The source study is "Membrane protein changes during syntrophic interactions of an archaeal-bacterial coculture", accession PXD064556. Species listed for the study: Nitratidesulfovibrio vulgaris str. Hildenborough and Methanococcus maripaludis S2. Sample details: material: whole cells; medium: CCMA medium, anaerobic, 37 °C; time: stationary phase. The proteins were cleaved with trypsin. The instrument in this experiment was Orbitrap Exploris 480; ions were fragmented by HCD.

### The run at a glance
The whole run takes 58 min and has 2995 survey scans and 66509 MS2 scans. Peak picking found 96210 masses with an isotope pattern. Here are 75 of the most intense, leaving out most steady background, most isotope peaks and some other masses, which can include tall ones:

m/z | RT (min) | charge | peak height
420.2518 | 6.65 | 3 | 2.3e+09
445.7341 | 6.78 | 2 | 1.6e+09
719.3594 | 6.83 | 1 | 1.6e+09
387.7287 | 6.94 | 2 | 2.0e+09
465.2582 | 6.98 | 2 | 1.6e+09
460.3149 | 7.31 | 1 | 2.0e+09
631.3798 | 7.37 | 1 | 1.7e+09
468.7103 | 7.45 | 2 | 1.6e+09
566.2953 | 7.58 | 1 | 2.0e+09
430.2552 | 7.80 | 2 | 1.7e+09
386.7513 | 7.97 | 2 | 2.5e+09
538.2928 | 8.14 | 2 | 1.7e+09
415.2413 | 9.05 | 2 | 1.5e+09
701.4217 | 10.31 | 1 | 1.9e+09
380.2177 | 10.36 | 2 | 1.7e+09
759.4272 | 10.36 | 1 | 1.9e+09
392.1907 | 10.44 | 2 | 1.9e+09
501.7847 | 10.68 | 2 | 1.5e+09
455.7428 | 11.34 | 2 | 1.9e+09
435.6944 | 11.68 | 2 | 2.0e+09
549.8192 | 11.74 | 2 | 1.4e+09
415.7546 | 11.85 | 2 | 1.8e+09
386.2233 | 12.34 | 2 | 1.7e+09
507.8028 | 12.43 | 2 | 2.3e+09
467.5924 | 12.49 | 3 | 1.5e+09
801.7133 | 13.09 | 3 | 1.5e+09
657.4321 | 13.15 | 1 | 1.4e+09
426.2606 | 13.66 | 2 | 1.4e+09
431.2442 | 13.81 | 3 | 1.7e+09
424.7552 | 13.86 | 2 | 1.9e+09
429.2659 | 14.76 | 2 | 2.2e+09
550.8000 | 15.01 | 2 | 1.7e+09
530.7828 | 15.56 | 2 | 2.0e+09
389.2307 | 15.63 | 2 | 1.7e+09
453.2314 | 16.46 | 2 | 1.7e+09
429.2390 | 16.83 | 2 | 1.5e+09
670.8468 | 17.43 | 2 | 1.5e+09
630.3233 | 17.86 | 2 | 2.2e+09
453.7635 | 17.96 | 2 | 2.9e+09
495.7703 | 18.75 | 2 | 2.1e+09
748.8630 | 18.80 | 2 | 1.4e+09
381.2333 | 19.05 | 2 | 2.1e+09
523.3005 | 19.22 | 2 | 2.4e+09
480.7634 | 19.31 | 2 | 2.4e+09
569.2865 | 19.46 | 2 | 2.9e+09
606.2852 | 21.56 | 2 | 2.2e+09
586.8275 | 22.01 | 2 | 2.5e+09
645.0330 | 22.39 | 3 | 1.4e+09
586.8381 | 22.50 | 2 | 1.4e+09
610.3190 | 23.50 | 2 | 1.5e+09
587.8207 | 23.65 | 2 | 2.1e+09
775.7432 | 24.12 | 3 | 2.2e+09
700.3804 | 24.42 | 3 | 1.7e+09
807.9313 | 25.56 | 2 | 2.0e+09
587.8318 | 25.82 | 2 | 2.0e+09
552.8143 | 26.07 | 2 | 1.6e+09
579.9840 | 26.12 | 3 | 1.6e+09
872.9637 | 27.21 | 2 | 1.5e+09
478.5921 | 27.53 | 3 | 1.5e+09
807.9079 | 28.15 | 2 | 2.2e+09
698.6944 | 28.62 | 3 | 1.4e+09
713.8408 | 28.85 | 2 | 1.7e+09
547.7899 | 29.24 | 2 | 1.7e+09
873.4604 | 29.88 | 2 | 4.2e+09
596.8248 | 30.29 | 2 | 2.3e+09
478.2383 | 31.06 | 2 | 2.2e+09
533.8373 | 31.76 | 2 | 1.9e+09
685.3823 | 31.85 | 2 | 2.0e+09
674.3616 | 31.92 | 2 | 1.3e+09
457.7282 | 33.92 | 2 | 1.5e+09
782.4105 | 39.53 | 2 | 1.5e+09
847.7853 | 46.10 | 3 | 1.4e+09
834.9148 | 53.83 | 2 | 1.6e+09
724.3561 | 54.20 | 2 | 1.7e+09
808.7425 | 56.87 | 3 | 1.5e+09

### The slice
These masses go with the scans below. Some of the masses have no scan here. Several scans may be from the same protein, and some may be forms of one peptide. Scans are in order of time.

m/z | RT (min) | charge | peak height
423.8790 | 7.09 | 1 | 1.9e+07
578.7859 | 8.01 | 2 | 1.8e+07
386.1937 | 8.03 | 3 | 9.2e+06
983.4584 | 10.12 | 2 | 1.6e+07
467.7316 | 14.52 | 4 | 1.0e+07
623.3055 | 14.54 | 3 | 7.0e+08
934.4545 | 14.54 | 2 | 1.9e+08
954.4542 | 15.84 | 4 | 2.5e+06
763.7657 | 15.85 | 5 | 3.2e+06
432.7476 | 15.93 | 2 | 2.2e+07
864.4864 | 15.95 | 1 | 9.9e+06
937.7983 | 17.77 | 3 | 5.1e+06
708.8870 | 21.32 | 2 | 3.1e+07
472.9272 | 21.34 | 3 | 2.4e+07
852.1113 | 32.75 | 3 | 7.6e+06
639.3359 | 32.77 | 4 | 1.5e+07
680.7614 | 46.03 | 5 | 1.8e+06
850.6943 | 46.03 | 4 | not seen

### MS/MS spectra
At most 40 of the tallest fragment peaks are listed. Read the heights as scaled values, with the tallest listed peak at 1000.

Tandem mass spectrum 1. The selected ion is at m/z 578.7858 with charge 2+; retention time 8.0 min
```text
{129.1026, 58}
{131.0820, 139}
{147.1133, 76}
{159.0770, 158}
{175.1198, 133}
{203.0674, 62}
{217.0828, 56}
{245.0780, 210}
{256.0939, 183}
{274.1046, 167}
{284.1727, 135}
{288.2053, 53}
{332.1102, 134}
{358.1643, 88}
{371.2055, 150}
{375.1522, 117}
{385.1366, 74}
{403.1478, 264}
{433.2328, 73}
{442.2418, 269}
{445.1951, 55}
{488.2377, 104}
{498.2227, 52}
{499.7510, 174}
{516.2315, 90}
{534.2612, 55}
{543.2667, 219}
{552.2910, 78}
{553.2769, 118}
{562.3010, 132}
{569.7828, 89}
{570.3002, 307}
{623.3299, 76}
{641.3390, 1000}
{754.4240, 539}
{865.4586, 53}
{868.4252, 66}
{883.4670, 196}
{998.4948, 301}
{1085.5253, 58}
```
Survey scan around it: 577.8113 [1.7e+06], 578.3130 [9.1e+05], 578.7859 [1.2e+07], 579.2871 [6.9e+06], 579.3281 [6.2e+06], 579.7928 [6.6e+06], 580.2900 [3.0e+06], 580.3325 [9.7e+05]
Assignment: ASDELAQASHK 99%
From: Chaperone protein DnaK (dnaK, Q72DW8, Nitratidesulfovibrio vulgaris)
Fragment matches: y6 at 641.3390; y7 at 754.4240; y5 at 570.3002; y9 at 998.4948; y4 at 442.2418; b4 at 403.1478; y10^2 at 543.2667; int(DE) at 245.0780; y8 at 883.4670; b3-18 at 256.0939; y9^2 at 499.7510; b3 at 274.1046; b2 at 159.0770; y3 at 371.2055; a2 at 131.0820; y2 at 284.1727; int(SDE) at 332.1102; y5-17 at 553.2769; a4 at 375.1522; a5 at 488.2377; b5 at 516.2315; p-18^2 at 569.7828; int(DEL) at 358.1643; y5-18 at 552.2910; y1 at 147.1133; y6-18 at 623.3299; b4-18 at 385.1366; y8-18^2 at 433.2328; int(SD) at 203.0674; y1-18 at 129.1026; y10 at 1085.5253; int(DE-28) at 217.0828; int(SDEL) at 445.1951; y10-18^2 at 534.2612; y8-18 at 865.4586; b5-18 at 498.2227

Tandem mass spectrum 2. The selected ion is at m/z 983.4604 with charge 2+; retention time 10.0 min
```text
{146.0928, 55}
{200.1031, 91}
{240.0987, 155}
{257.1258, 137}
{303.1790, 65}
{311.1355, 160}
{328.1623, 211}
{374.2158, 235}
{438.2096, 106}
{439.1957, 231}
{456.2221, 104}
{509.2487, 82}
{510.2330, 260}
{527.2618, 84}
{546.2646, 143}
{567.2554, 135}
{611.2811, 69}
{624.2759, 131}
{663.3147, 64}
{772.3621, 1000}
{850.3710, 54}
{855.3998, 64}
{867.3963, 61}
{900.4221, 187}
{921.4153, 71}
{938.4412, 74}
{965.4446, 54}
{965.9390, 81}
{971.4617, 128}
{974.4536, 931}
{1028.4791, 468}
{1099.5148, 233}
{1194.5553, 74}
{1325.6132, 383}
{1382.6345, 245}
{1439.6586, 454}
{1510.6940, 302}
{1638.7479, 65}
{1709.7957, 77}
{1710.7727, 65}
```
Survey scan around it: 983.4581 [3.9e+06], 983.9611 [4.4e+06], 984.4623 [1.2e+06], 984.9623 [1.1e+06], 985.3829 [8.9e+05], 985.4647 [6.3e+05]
Assignment: QQAQAGGPEAGAQPEGDAGAR 99%
From: Chaperone protein DnaK (dnaK, Q72DW8, Nitratidesulfovibrio vulgaris)
Fragment matches: y8 at 772.3621; p-18^2 at 974.4536; y11 at 1028.4791; y16 at 1439.6586; y14 at 1325.6132; y17 at 1510.6940; b5-17 at 510.2330; y15 at 1382.6345; y4 at 374.2158; y12 at 1099.5148; b4-17 at 439.1957; b3 at 328.1623; y9 at 900.4221; b3-17 at 311.1355; b2-17 at 240.0987; y6 at 546.2646; b2 at 257.1258; b6-17 at 567.2554; b7-17 at 624.2759; y10 at 971.4617; b4-18 at 438.2096; b4 at 456.2221; int(QA) at 200.1031; b5 at 527.2618; b5-18 at 509.2487; y19 at 1709.7957; b10 at 938.4412; b13 at 1194.5553; b10-17 at 921.4153; y3 at 303.1790; y18 at 1638.7479; y14^2 at 663.3147; y19^2 at 855.3998; b9 at 867.3963; b9-17 at 850.3710

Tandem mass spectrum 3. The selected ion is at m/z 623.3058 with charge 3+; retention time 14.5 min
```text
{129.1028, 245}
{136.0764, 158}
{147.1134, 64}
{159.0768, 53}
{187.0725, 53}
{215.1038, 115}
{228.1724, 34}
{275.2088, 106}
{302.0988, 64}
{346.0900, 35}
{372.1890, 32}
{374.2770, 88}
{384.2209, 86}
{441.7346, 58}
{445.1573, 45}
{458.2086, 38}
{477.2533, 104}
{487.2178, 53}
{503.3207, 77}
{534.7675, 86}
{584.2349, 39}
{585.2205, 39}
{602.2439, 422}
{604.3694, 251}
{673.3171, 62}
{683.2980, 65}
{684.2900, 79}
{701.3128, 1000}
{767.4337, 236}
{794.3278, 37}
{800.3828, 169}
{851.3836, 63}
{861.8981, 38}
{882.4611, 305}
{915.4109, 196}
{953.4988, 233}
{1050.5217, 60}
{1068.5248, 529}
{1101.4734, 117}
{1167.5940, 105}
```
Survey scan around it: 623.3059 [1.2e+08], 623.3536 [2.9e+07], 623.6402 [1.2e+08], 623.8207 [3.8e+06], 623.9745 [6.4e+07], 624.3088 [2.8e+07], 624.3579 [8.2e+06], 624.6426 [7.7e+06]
Assignment: KQDDDVVDADYTEVKK 99%
From: Chaperone protein DnaK (dnaK, Q72DW8, Nitratidesulfovibrio vulgaris)
Fragment matches: b6 at 701.3128; y9 at 1068.5248; b5 at 602.2439; y7 at 882.4611; y5 at 604.3694; y1-18 at 129.1028; y6 at 767.4337; y8 at 953.4988; b8 at 915.4109; b7 at 800.3828; Y immonium at 136.0764; b10 at 1101.4734; int(DV) at 215.1038; y2 at 275.2088; y10 at 1167.5940; y8^2 at 477.2533; y3 at 374.2770; y6^2 at 384.2209; y9^2 at 534.7675; b6-17 at 684.2900; y4 at 503.3207; b12^2 at 683.2980; y1 at 147.1134; int(DAD) at 302.0988; a6 at 673.3171; y9-18 at 1050.5217; y7^2 at 441.7346; b4 at 487.2178; int(DA-28) at 159.0768; int(DA) at 187.0725; int(DDDV) at 445.1573; b5-18 at 584.2349; b5-17 at 585.2205; b8^2 at 458.2086; y15-17^2 at 861.8981; int(DDD) at 346.0900; int(VK) at 228.1724; b3 at 372.1890

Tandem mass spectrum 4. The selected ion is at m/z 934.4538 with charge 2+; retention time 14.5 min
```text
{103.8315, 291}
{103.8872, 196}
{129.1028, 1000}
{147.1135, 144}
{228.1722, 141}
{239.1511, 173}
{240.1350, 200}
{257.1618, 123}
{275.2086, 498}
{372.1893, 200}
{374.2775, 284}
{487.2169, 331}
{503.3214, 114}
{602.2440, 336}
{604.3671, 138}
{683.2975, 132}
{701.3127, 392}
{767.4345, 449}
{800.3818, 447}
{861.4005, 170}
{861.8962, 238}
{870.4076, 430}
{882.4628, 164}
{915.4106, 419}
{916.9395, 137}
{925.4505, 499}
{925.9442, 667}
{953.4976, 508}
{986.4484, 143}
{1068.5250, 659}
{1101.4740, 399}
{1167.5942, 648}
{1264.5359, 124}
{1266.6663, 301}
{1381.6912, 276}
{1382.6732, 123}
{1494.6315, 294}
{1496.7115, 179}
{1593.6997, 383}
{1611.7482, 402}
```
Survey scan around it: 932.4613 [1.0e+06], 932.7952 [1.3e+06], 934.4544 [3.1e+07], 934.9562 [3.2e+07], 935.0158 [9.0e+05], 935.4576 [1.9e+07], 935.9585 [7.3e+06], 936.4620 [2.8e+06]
Same neutral mass as scan 3, at another charge and at about the same time. Recurring here: that scan's y3, y4, y5, y6, y7, y8, y9 and y10.
Assignment: KQDDDVVDADYTEVKK 99%
From: Chaperone protein DnaK (dnaK, Q72DW8, Nitratidesulfovibrio vulgaris)
Fragment matches: y1-18 at 129.1028; p-17^2 at 925.9442; y9 at 1068.5250; y10 at 1167.5942; y8 at 953.4976; p-18^2 at 925.4505; y2 at 275.2086; y6 at 767.4345; b7 at 800.3818; y15^2 at 870.4076; b8 at 915.4106; y14 at 1611.7482; b10 at 1101.4740; b6 at 701.3127; b14 at 1593.6997; b5 at 602.2440; b4 at 487.2169; y11 at 1266.6663; b13 at 1494.6315; y3 at 374.2775; y12 at 1381.6912; y15-17^2 at 861.8962; b2-17 at 240.1350; b3 at 372.1893; y13 at 1496.7115; b2-18 at 239.1511; b15^2 at 861.4005; y7 at 882.4628; y1 at 147.1135; b9 at 986.4484; int(VK) at 228.1722; y5 at 604.3671; b12^2 at 683.2975; b11 at 1264.5359; b2 at 257.1618; y4 at 503.3214

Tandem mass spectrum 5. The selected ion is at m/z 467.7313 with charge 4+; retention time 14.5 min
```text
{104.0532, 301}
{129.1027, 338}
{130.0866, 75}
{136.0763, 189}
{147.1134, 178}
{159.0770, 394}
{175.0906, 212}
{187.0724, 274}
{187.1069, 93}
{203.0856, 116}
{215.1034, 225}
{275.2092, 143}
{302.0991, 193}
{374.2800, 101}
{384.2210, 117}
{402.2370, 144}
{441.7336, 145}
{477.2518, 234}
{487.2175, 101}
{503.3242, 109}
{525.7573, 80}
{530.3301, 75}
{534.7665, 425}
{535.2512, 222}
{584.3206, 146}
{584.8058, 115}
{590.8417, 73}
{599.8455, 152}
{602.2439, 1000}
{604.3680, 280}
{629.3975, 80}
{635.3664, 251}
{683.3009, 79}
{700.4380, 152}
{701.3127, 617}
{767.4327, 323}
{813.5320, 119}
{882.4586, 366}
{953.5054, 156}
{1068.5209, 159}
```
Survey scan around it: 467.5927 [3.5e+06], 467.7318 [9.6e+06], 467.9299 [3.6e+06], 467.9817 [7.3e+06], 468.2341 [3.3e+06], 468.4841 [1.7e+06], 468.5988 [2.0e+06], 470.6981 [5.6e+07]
The same neutral mass as scan 3, at another charge and at about the same time. The peaks in common include scan 3's y6, y6^2, y7, y7^2, y8, y8^2, y9 and y9^2.
Assignment: KQDDDVVDADYTEVKK 99%
From: Chaperone protein DnaK (dnaK, Q72DW8, Nitratidesulfovibrio vulgaris)
Fragment matches: b5 at 602.2439; b6 at 701.3127; y9^2 at 534.7665; int(DA-28) at 159.0770; y7 at 882.4586; y1-18 at 129.1027; y6 at 767.4327; y5 at 604.3680; int(DA) at 187.0724; y8^2 at 477.2518; int(DV) at 215.1034; int(DAD) at 302.0991; Y immonium at 136.0763; y1 at 147.1134; y9 at 1068.5209; y8 at 953.5054; y7^2 at 441.7336; y2 at 275.2092; y6^2 at 384.2210; y4 at 503.3242; y3 at 374.2800; b4 at 487.2175; int(DV-28) at 187.1069; y9-18^2 at 525.7573; b12^2 at 683.3009; y1-17 at 130.0866
Further peaks fit a co-eluting peptide: MAEGAQLAVKPSAK, charge 3, m/z 467.59; its peaks: b2 at 203.0856; y4 at 402.2370; y5 at 530.3301; y6 at 629.3975; y7 at 700.4380

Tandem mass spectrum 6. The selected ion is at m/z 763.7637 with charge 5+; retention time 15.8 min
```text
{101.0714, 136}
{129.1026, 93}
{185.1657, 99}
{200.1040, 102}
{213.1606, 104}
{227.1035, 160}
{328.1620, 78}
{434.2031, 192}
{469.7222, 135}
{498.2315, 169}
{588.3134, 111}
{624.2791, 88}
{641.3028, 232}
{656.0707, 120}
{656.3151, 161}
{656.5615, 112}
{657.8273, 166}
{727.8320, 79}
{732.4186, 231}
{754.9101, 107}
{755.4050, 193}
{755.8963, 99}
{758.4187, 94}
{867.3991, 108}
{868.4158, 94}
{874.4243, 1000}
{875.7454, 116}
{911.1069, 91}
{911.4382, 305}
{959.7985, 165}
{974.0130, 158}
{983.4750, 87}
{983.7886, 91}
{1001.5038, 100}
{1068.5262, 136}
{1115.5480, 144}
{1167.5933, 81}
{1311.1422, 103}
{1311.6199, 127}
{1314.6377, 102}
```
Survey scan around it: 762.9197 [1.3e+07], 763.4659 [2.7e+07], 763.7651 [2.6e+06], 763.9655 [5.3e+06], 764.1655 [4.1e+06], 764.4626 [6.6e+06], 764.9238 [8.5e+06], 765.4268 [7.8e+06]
Assignment: QQAQAGGPEAGAQPEGDAGARKQDDDVVDADYTEVKK 60%
From: Chaperone protein DnaK (dnaK, Q72DW8, Nitratidesulfovibrio vulgaris), if the peptide is right
Fragment matches: y24^3 at 874.4243; b7 at 641.3028; y27^3 at 959.7985; y9 at 1068.5262; a1 at 101.0714; b9 at 867.3991; y24^2 at 1311.1422; int(AGA) at 200.1040; y1-18 at 129.1026; b7-17 at 624.2791; y28^3 at 983.4750; y10 at 1167.5933; b3 at 328.1620

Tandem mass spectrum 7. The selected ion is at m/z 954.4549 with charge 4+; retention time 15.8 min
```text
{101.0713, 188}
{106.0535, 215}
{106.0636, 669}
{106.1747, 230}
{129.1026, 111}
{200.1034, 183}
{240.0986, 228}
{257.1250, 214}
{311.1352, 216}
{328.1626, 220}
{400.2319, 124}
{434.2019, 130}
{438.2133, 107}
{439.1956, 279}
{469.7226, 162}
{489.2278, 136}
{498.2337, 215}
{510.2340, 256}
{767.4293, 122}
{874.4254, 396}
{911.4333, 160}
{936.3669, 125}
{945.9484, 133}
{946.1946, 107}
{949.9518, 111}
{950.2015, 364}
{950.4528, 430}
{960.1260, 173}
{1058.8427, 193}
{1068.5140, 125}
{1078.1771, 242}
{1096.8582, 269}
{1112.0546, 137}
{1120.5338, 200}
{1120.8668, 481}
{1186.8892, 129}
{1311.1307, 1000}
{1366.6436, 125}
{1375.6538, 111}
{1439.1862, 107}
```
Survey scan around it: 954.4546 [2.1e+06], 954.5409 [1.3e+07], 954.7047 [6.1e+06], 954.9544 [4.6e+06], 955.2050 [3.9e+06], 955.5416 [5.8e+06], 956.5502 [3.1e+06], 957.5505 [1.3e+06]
Assignment: QQAQAGGPEAGAQPEGDAGARKQDDDVVDADYTEVKK 90%
From: Chaperone protein DnaK (dnaK, Q72DW8, Nitratidesulfovibrio vulgaris)
Fragment matches: y24^2 at 1311.1307; y33^3 13C at 1120.8668; p-17^4 13C at 950.4528; y24^3 at 874.4254; p-17^4 at 950.2015; b4-17 at 439.1956; y32^3 at 1096.8582; b5-17 at 510.2340; b2-17 at 240.0986; b3 at 328.1626; b3-17 at 311.1352; b2 at 257.1250; y33^3 at 1120.5338; y30^3 at 1058.8427; a1 at 101.0713; int(QA) at 200.1034; y20^2 at 1112.0546; y35^3 at 1186.8892; y25-17^2 at 1366.6436; y9 at 1068.5140; y6 at 767.4293; p-18^4 at 949.9518; y1-18 at 129.1026; y27^2 at 1439.1862; b4-18 at 438.2133

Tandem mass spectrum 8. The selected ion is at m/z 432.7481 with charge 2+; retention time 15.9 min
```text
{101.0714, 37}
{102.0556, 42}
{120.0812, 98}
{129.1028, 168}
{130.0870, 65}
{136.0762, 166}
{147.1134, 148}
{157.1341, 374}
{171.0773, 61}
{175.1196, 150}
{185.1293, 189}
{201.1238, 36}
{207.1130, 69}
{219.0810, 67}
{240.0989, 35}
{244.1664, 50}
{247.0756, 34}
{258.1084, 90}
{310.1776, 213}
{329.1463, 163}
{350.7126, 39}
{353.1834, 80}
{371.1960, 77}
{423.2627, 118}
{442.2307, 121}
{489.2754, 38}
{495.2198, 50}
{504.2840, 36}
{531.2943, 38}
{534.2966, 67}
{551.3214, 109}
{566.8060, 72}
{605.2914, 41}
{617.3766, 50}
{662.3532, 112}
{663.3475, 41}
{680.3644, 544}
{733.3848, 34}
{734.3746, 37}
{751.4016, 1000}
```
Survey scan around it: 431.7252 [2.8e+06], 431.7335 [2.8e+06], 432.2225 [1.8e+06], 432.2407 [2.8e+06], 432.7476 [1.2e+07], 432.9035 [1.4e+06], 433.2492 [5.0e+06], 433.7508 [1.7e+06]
Assignment: LAEQLYK 99%
From: Chaperone protein DnaK (dnaK, Q72DW8, Nitratidesulfovibrio vulgaris)
Fragment matches: y6 at 751.4016; y5 at 680.3644; a2 at 157.1341; y2 at 310.1776; b2 at 185.1293; y1-18 at 129.1028; Y immonium at 136.0762; int(AEQ) at 329.1463; y1 at 147.1134; b4 at 442.2307; y3 at 423.2627; y5-18 at 662.3532; y4 at 551.3214; int(EQ) at 258.1084; int(EQL-18) at 353.1834; int(EQL) at 371.1960; y4-17 at 534.2966; y1-17 at 130.0870; E immonium at 102.0556; Q immonium at 101.0714; y6-17 at 734.3746; int(EQ-18) at 240.0989; y6-18 at 733.3848

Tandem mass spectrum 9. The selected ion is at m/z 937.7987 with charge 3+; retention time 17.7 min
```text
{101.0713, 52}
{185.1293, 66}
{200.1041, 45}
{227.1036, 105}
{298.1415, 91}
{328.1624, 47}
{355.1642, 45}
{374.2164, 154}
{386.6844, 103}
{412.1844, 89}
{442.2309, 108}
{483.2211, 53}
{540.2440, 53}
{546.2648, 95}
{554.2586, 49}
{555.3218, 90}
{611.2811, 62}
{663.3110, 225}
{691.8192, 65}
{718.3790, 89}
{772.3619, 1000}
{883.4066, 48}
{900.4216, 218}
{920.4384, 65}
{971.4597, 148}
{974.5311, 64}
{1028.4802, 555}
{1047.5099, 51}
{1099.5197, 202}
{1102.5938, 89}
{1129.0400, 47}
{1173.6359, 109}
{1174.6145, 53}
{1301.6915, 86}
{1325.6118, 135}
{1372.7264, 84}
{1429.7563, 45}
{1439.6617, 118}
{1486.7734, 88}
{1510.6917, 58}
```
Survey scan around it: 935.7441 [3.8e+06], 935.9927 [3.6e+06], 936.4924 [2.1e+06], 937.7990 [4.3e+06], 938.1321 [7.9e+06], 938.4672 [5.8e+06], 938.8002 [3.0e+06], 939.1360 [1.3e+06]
Compared with scan 2, the neutral mass is about 845.47 Da heavier. Recurring here: scan 2's y9, y10, y11, y12, y14, y14^2, y16 and y17. Shifted by that mass: scan 2's b2 to 1102.5938 (b9 here), b3 to 1173.6359 (b10 here), b4 to 1301.6915 (b11 here), b5 to 1372.7264 (b12 here).
Assignment: LAEQLYKQQAQAGGPEAGAQPEGDAGAR 99%
From: Chaperone protein DnaK (dnaK, Q72DW8, Nitratidesulfovibrio vulgaris)
Fragment matches: y8 at 772.3619; y11 at 1028.4802; y14^2 at 663.3110; y9 at 900.4216; y12 at 1099.5197; y4 at 374.2164; y10 at 971.4597; y14 at 1325.6118; y16 at 1439.6617; b10 at 1173.6359; b4 at 442.2309; int(PE) at 227.1036; y8^2 at 386.6844; y6 at 546.2648; int(PEA) at 298.1415; b5 at 555.3218; int(QPEG) at 412.1844; b6 at 718.3790; b9 at 1102.5938; b14 at 1486.7734; b11 at 1301.6915; b12 at 1372.7264; b2 at 185.1293; y15^2 at 691.8192; b8 at 974.5311; y17 at 1510.6917; Q immonium at 101.0713; y22^2 at 1047.5099; int(PEAGAQ) at 554.2586; y23^2 at 1129.0400; int(QQA) at 328.1624; b13 at 1429.7563; int(QA) at 200.1041; int(QPE) at 355.1642

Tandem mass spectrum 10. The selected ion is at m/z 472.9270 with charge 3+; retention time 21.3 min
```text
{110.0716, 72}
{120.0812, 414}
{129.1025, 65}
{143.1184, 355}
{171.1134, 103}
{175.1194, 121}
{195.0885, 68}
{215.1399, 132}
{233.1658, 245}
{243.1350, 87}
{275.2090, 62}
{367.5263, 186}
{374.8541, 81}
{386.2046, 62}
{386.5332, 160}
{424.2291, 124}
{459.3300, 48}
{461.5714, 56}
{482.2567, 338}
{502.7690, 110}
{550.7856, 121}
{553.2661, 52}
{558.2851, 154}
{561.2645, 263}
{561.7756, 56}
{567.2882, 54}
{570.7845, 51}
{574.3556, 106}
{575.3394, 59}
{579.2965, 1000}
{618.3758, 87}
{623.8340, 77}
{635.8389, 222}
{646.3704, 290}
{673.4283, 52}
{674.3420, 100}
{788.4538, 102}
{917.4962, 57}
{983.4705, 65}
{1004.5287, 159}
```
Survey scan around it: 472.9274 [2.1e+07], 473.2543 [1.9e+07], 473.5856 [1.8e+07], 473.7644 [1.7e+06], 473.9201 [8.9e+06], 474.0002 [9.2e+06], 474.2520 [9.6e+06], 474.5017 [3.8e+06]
Assignment: GLLESEDVDAIKK 99%
From: Chaperone protein DnaK (dnaK, Q72DW8, Nitratidesulfovibrio vulgaris)
Fragment matches: a2 at 143.1184; y9 at 1004.5287; y10-18^2 at 558.2851; y9^2 at 502.7690; y5 at 574.3556; b2 at 171.1134; y7 at 788.4538; y11^2 at 623.8340; y1-18 at 129.1025; y2 at 275.2090; y8 at 917.4962; y10^2 at 567.2882; y6 at 673.4283; y4 at 459.3300

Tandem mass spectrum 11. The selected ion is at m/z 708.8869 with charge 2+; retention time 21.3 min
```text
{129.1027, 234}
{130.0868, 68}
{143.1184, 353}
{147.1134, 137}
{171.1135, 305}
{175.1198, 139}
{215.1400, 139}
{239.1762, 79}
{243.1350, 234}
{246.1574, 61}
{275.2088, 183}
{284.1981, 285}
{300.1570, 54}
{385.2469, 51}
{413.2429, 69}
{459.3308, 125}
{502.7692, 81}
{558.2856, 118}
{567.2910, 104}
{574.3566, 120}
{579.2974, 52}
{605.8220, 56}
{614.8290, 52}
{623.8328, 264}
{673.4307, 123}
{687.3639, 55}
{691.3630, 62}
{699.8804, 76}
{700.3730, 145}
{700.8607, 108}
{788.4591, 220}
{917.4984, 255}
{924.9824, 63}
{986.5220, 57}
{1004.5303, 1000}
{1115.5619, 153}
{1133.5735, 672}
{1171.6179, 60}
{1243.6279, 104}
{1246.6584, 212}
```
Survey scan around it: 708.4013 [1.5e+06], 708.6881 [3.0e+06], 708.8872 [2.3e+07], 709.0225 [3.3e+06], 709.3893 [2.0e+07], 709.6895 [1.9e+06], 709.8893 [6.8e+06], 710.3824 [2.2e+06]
The same neutral mass as scan 10, at another charge and at about the same time. Recurring here: that scan's y5, y6, y7, y8, y9, y9^2, y10^2 and y11^2.
Assignment: GLLESEDVDAIKK 99%
From: Chaperone protein DnaK (dnaK, Q72DW8, Nitratidesulfovibrio vulgaris)
Fragment matches: y9 at 1004.5303; y10 at 1133.5735; a2 at 143.1184; b2 at 171.1135; b3 at 284.1981; y11^2 at 623.8328; y8 at 917.4984; y1-18 at 129.1027; int(LE) at 243.1350; y7 at 788.4591; y11 at 1246.6584; y2 at 275.2088; y10-18 at 1115.5619; p-17^2 at 700.3730; int(LE-28) at 215.1400; y1 at 147.1134; y4 at 459.3308; y6 at 673.4307; y5 at 574.3566; y10-18^2 at 558.2856; y10^2 at 567.2910; y9^2 at 502.7692; p-18^2 at 699.8804; b4 at 413.2429; y1-17 at 130.0868; y9-18 at 986.5220; int(DAI) at 300.1570; y11-18^2 at 614.8290; a4 at 385.2469

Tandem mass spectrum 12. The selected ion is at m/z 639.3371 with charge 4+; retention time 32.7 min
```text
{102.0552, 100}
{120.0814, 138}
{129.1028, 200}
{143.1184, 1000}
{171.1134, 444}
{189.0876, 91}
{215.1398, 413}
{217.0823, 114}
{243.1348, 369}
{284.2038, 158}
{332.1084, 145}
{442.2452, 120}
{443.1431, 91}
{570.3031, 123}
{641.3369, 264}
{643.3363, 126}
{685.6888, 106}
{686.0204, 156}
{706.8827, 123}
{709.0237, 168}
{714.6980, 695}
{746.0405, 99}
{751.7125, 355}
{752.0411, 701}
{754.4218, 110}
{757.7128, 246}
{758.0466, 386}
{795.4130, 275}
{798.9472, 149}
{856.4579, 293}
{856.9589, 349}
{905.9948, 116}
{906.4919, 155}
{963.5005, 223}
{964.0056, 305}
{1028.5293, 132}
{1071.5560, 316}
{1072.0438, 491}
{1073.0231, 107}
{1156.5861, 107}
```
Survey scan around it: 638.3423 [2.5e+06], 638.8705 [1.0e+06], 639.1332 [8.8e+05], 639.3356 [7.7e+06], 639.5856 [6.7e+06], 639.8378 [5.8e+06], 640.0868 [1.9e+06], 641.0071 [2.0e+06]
Compared with scan 11, the neutral mass is about 1137.56 Da heavier. Shared peaks include scan 11's b2 and b3. Shifted by that mass, divided by the ion's charge: that scan's y9^2 to 1071.5560 (y20^2 here).
Assignment: GLLESEDVDAIKKASDELAQASHK 99%
From: Chaperone protein DnaK (dnaK, Q72DW8, Nitratidesulfovibrio vulgaris)
Fragment matches: a2 at 143.1184; y20^3 at 714.6980; b2 at 171.1134; int(LE-28) at 215.1398; b22^3 13C at 758.0466; int(LE) at 243.1348; y16^2 13C at 856.9589; y20^2 at 1071.5560; y18^2 13C at 964.0056; y16^2 at 856.4579; y22^3 at 795.4130; y6 at 641.3369; b22^3 at 757.7128; y18^2 at 963.5005; y1-18 at 129.1028; b3 at 284.2038; y19^3 13C at 686.0204; y17^2 13C at 906.4919; y15^2 at 798.9472; int(SED) at 332.1084; y13^2 at 706.8827; y5 at 570.3031; y4 at 442.2452; y17^2 at 905.9948; int(ES) at 217.0823; y7 at 754.4218; y11 at 1156.5861; y19^3 at 685.6888; E immonium at 102.0552; int(ES-28) at 189.0876

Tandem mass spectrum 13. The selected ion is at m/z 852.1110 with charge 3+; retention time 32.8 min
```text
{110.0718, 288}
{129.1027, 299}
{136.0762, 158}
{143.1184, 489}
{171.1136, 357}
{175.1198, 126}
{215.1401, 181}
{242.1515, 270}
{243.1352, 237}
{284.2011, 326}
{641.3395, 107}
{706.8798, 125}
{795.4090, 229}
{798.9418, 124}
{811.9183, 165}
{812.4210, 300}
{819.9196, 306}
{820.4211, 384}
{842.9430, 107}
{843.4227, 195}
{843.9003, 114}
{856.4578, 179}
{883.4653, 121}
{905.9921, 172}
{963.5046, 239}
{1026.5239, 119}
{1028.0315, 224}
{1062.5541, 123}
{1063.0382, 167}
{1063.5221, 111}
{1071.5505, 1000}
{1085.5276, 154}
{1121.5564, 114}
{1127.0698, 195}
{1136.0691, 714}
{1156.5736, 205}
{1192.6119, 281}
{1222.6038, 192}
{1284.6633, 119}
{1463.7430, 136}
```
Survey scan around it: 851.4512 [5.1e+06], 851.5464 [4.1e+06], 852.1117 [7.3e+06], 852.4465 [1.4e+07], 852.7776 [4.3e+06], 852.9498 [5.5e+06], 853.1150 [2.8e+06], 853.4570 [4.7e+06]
Same neutral mass as scan 12, in a different charge state and at about the same time. The peaks in common include scan 12's y11, y13^2, y15^2, y16^2, y17^2, y18^2, y20^2 and y22^3.
Assignment: GLLESEDVDAIKKASDELAQASHK 99%
From: Chaperone protein DnaK (dnaK, Q72DW8, Nitratidesulfovibrio vulgaris)
Fragment matches: y20^2 at 1071.5505; b22^2 at 1136.0691; a2 at 143.1184; b2 at 171.1136; b3 at 284.2011; y1-18 at 129.1027; H immonium at 110.0718; y22^2 at 1192.6119; y18^2 at 963.5046; int(LE) at 243.1352; y22^3 at 795.4090; y19^2 at 1028.0315; y11 at 1156.5736; b8 at 843.4227; b22-18^2 at 1127.0698; int(LE-28) at 215.1401; y16^2 at 856.4578; y17^2 at 905.9921; y20-17^2 at 1063.0382; y10 at 1085.5276; y13^2 at 706.8798; y15^2 at 798.9418; y20-18^2 at 1062.5541; y8 at 883.4653; y12 at 1284.6633; y6 at 641.3395

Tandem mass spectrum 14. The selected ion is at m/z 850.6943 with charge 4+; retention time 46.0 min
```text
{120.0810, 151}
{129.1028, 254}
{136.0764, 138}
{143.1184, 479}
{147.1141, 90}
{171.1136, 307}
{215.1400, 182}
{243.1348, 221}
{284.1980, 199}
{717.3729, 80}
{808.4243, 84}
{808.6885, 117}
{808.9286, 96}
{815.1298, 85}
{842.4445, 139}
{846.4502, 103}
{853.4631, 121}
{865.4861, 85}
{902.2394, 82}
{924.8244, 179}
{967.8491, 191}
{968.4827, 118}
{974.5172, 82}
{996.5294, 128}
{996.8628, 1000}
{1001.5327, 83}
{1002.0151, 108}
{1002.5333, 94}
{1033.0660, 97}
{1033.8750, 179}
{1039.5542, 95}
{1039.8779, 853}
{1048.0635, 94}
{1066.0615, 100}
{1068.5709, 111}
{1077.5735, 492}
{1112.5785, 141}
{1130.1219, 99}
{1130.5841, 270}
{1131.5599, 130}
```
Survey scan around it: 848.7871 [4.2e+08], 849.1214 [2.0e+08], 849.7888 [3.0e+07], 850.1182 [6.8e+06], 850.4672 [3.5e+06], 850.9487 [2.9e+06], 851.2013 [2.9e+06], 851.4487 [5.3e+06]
Against scan 12, the neutral mass is about 845.43 Da heavier. Shared peaks include scan 12's b2 and b3. Moved by the same mass, divided by the ion's charge: scan 12's y20^3 to 996.5294 (y27^3 here).
Assignment: GLLESEDVDAIKKASDELAQASHKLAEQLYK 60%
From: Chaperone protein DnaK (dnaK, Q72DW8, Nitratidesulfovibrio vulgaris), if the peptide is right
Fragment matches: a2 at 143.1184; b2 at 171.1136; y1-18 at 129.1028; b3 at 284.1980; Y immonium at 136.0764; y27^3 at 996.5294; p-17^4 at 846.4502; y28^3 at 1039.5542; y1 at 147.1141; y18^2 at 1001.5327

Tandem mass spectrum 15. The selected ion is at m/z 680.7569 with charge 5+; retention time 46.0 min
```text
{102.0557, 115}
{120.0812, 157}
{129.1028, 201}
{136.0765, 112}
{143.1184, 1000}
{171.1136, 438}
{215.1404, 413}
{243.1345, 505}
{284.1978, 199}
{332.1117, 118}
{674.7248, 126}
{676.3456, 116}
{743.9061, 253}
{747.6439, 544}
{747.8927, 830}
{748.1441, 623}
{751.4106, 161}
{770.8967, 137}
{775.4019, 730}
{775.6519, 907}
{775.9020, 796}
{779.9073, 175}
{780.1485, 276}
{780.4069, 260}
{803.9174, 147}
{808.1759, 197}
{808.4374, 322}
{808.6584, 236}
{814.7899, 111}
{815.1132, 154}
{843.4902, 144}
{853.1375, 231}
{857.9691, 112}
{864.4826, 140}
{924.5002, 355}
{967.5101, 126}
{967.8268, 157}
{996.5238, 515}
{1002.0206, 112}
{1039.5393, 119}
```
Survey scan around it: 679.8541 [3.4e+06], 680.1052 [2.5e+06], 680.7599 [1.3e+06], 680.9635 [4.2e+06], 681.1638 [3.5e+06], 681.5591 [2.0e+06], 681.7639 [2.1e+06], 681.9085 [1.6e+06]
Against scan 12, the neutral mass is about 845.43 Da heavier. The peaks in common include scan 12's b2 and b3. Shifted by that mass, divided by the ion's charge: scan 12's y19^3 to 967.5101 (y26^3 here), y20^3 to 996.5238 (y27^3 here).
Assignment: GLLESEDVDAIKKASDELAQASHKLAEQLYK 90%
From: Chaperone protein DnaK (dnaK, Q72DW8, Nitratidesulfovibrio vulgaris)
Fragment matches: a2 at 143.1184; y27^3 at 996.5238; b2 at 171.1136; y25^3 at 924.5002; y13^2 at 743.9061; y23^3 at 853.1375; y1-18 at 129.1028; b3 at 284.1978; y6 at 751.4106; y7 at 864.4826; y26^3 at 967.5101; y28^3 at 1039.5393; int(SED) at 332.1117; E immonium at 102.0557; Y immonium at 136.0765; y22^3 at 814.7899

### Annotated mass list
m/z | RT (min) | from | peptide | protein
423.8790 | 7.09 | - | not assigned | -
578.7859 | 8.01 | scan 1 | ASDELAQASHK | dnaK
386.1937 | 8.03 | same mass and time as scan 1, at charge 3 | ASDELAQASHK | dnaK
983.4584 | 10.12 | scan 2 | QQAQAGGPEAGAQPEGDAGAR | dnaK
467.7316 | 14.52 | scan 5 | KQDDDVVDADYTEVKK | dnaK
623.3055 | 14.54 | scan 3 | KQDDDVVDADYTEVKK | dnaK
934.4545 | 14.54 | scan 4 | KQDDDVVDADYTEVKK | dnaK
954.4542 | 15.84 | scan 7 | QQAQAGGPEAGAQPEGDAGARKQDDDVVDADYTEVKK | dnaK
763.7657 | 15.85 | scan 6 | QQAQAGGPEAGAQPEGDAGARKQDDDVVDADYTEVKK (uncertain) | dnaK, if the peptide is right
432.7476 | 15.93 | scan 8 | LAEQLYK | dnaK
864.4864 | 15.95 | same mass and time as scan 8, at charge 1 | LAEQLYK | dnaK
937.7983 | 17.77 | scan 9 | LAEQLYKQQAQAGGPEAGAQPEGDAGAR | dnaK
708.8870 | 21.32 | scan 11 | GLLESEDVDAIKK | dnaK
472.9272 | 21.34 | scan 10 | GLLESEDVDAIKK | dnaK
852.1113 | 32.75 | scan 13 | GLLESEDVDAIKKASDELAQASHK | dnaK
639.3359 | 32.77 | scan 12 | GLLESEDVDAIKKASDELAQASHK | dnaK
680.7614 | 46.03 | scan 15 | GLLESEDVDAIKKASDELAQASHKLAEQLYK | dnaK
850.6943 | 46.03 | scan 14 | GLLESEDVDAIKKASDELAQASHKLAEQLYK (uncertain) | dnaK, if the peptide is right

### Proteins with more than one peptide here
- Scans 1, 2, 3, 4, 5, 7, 8, 9, 10, 11, 12, 13 and 15: 9 peptides of Chaperone protein DnaK (dnaK, Q72DW8, Nitratidesulfovibrio vulgaris). These scans cover residues 569-636 of its 636 residues. Scans 6 and 14 may belong here too.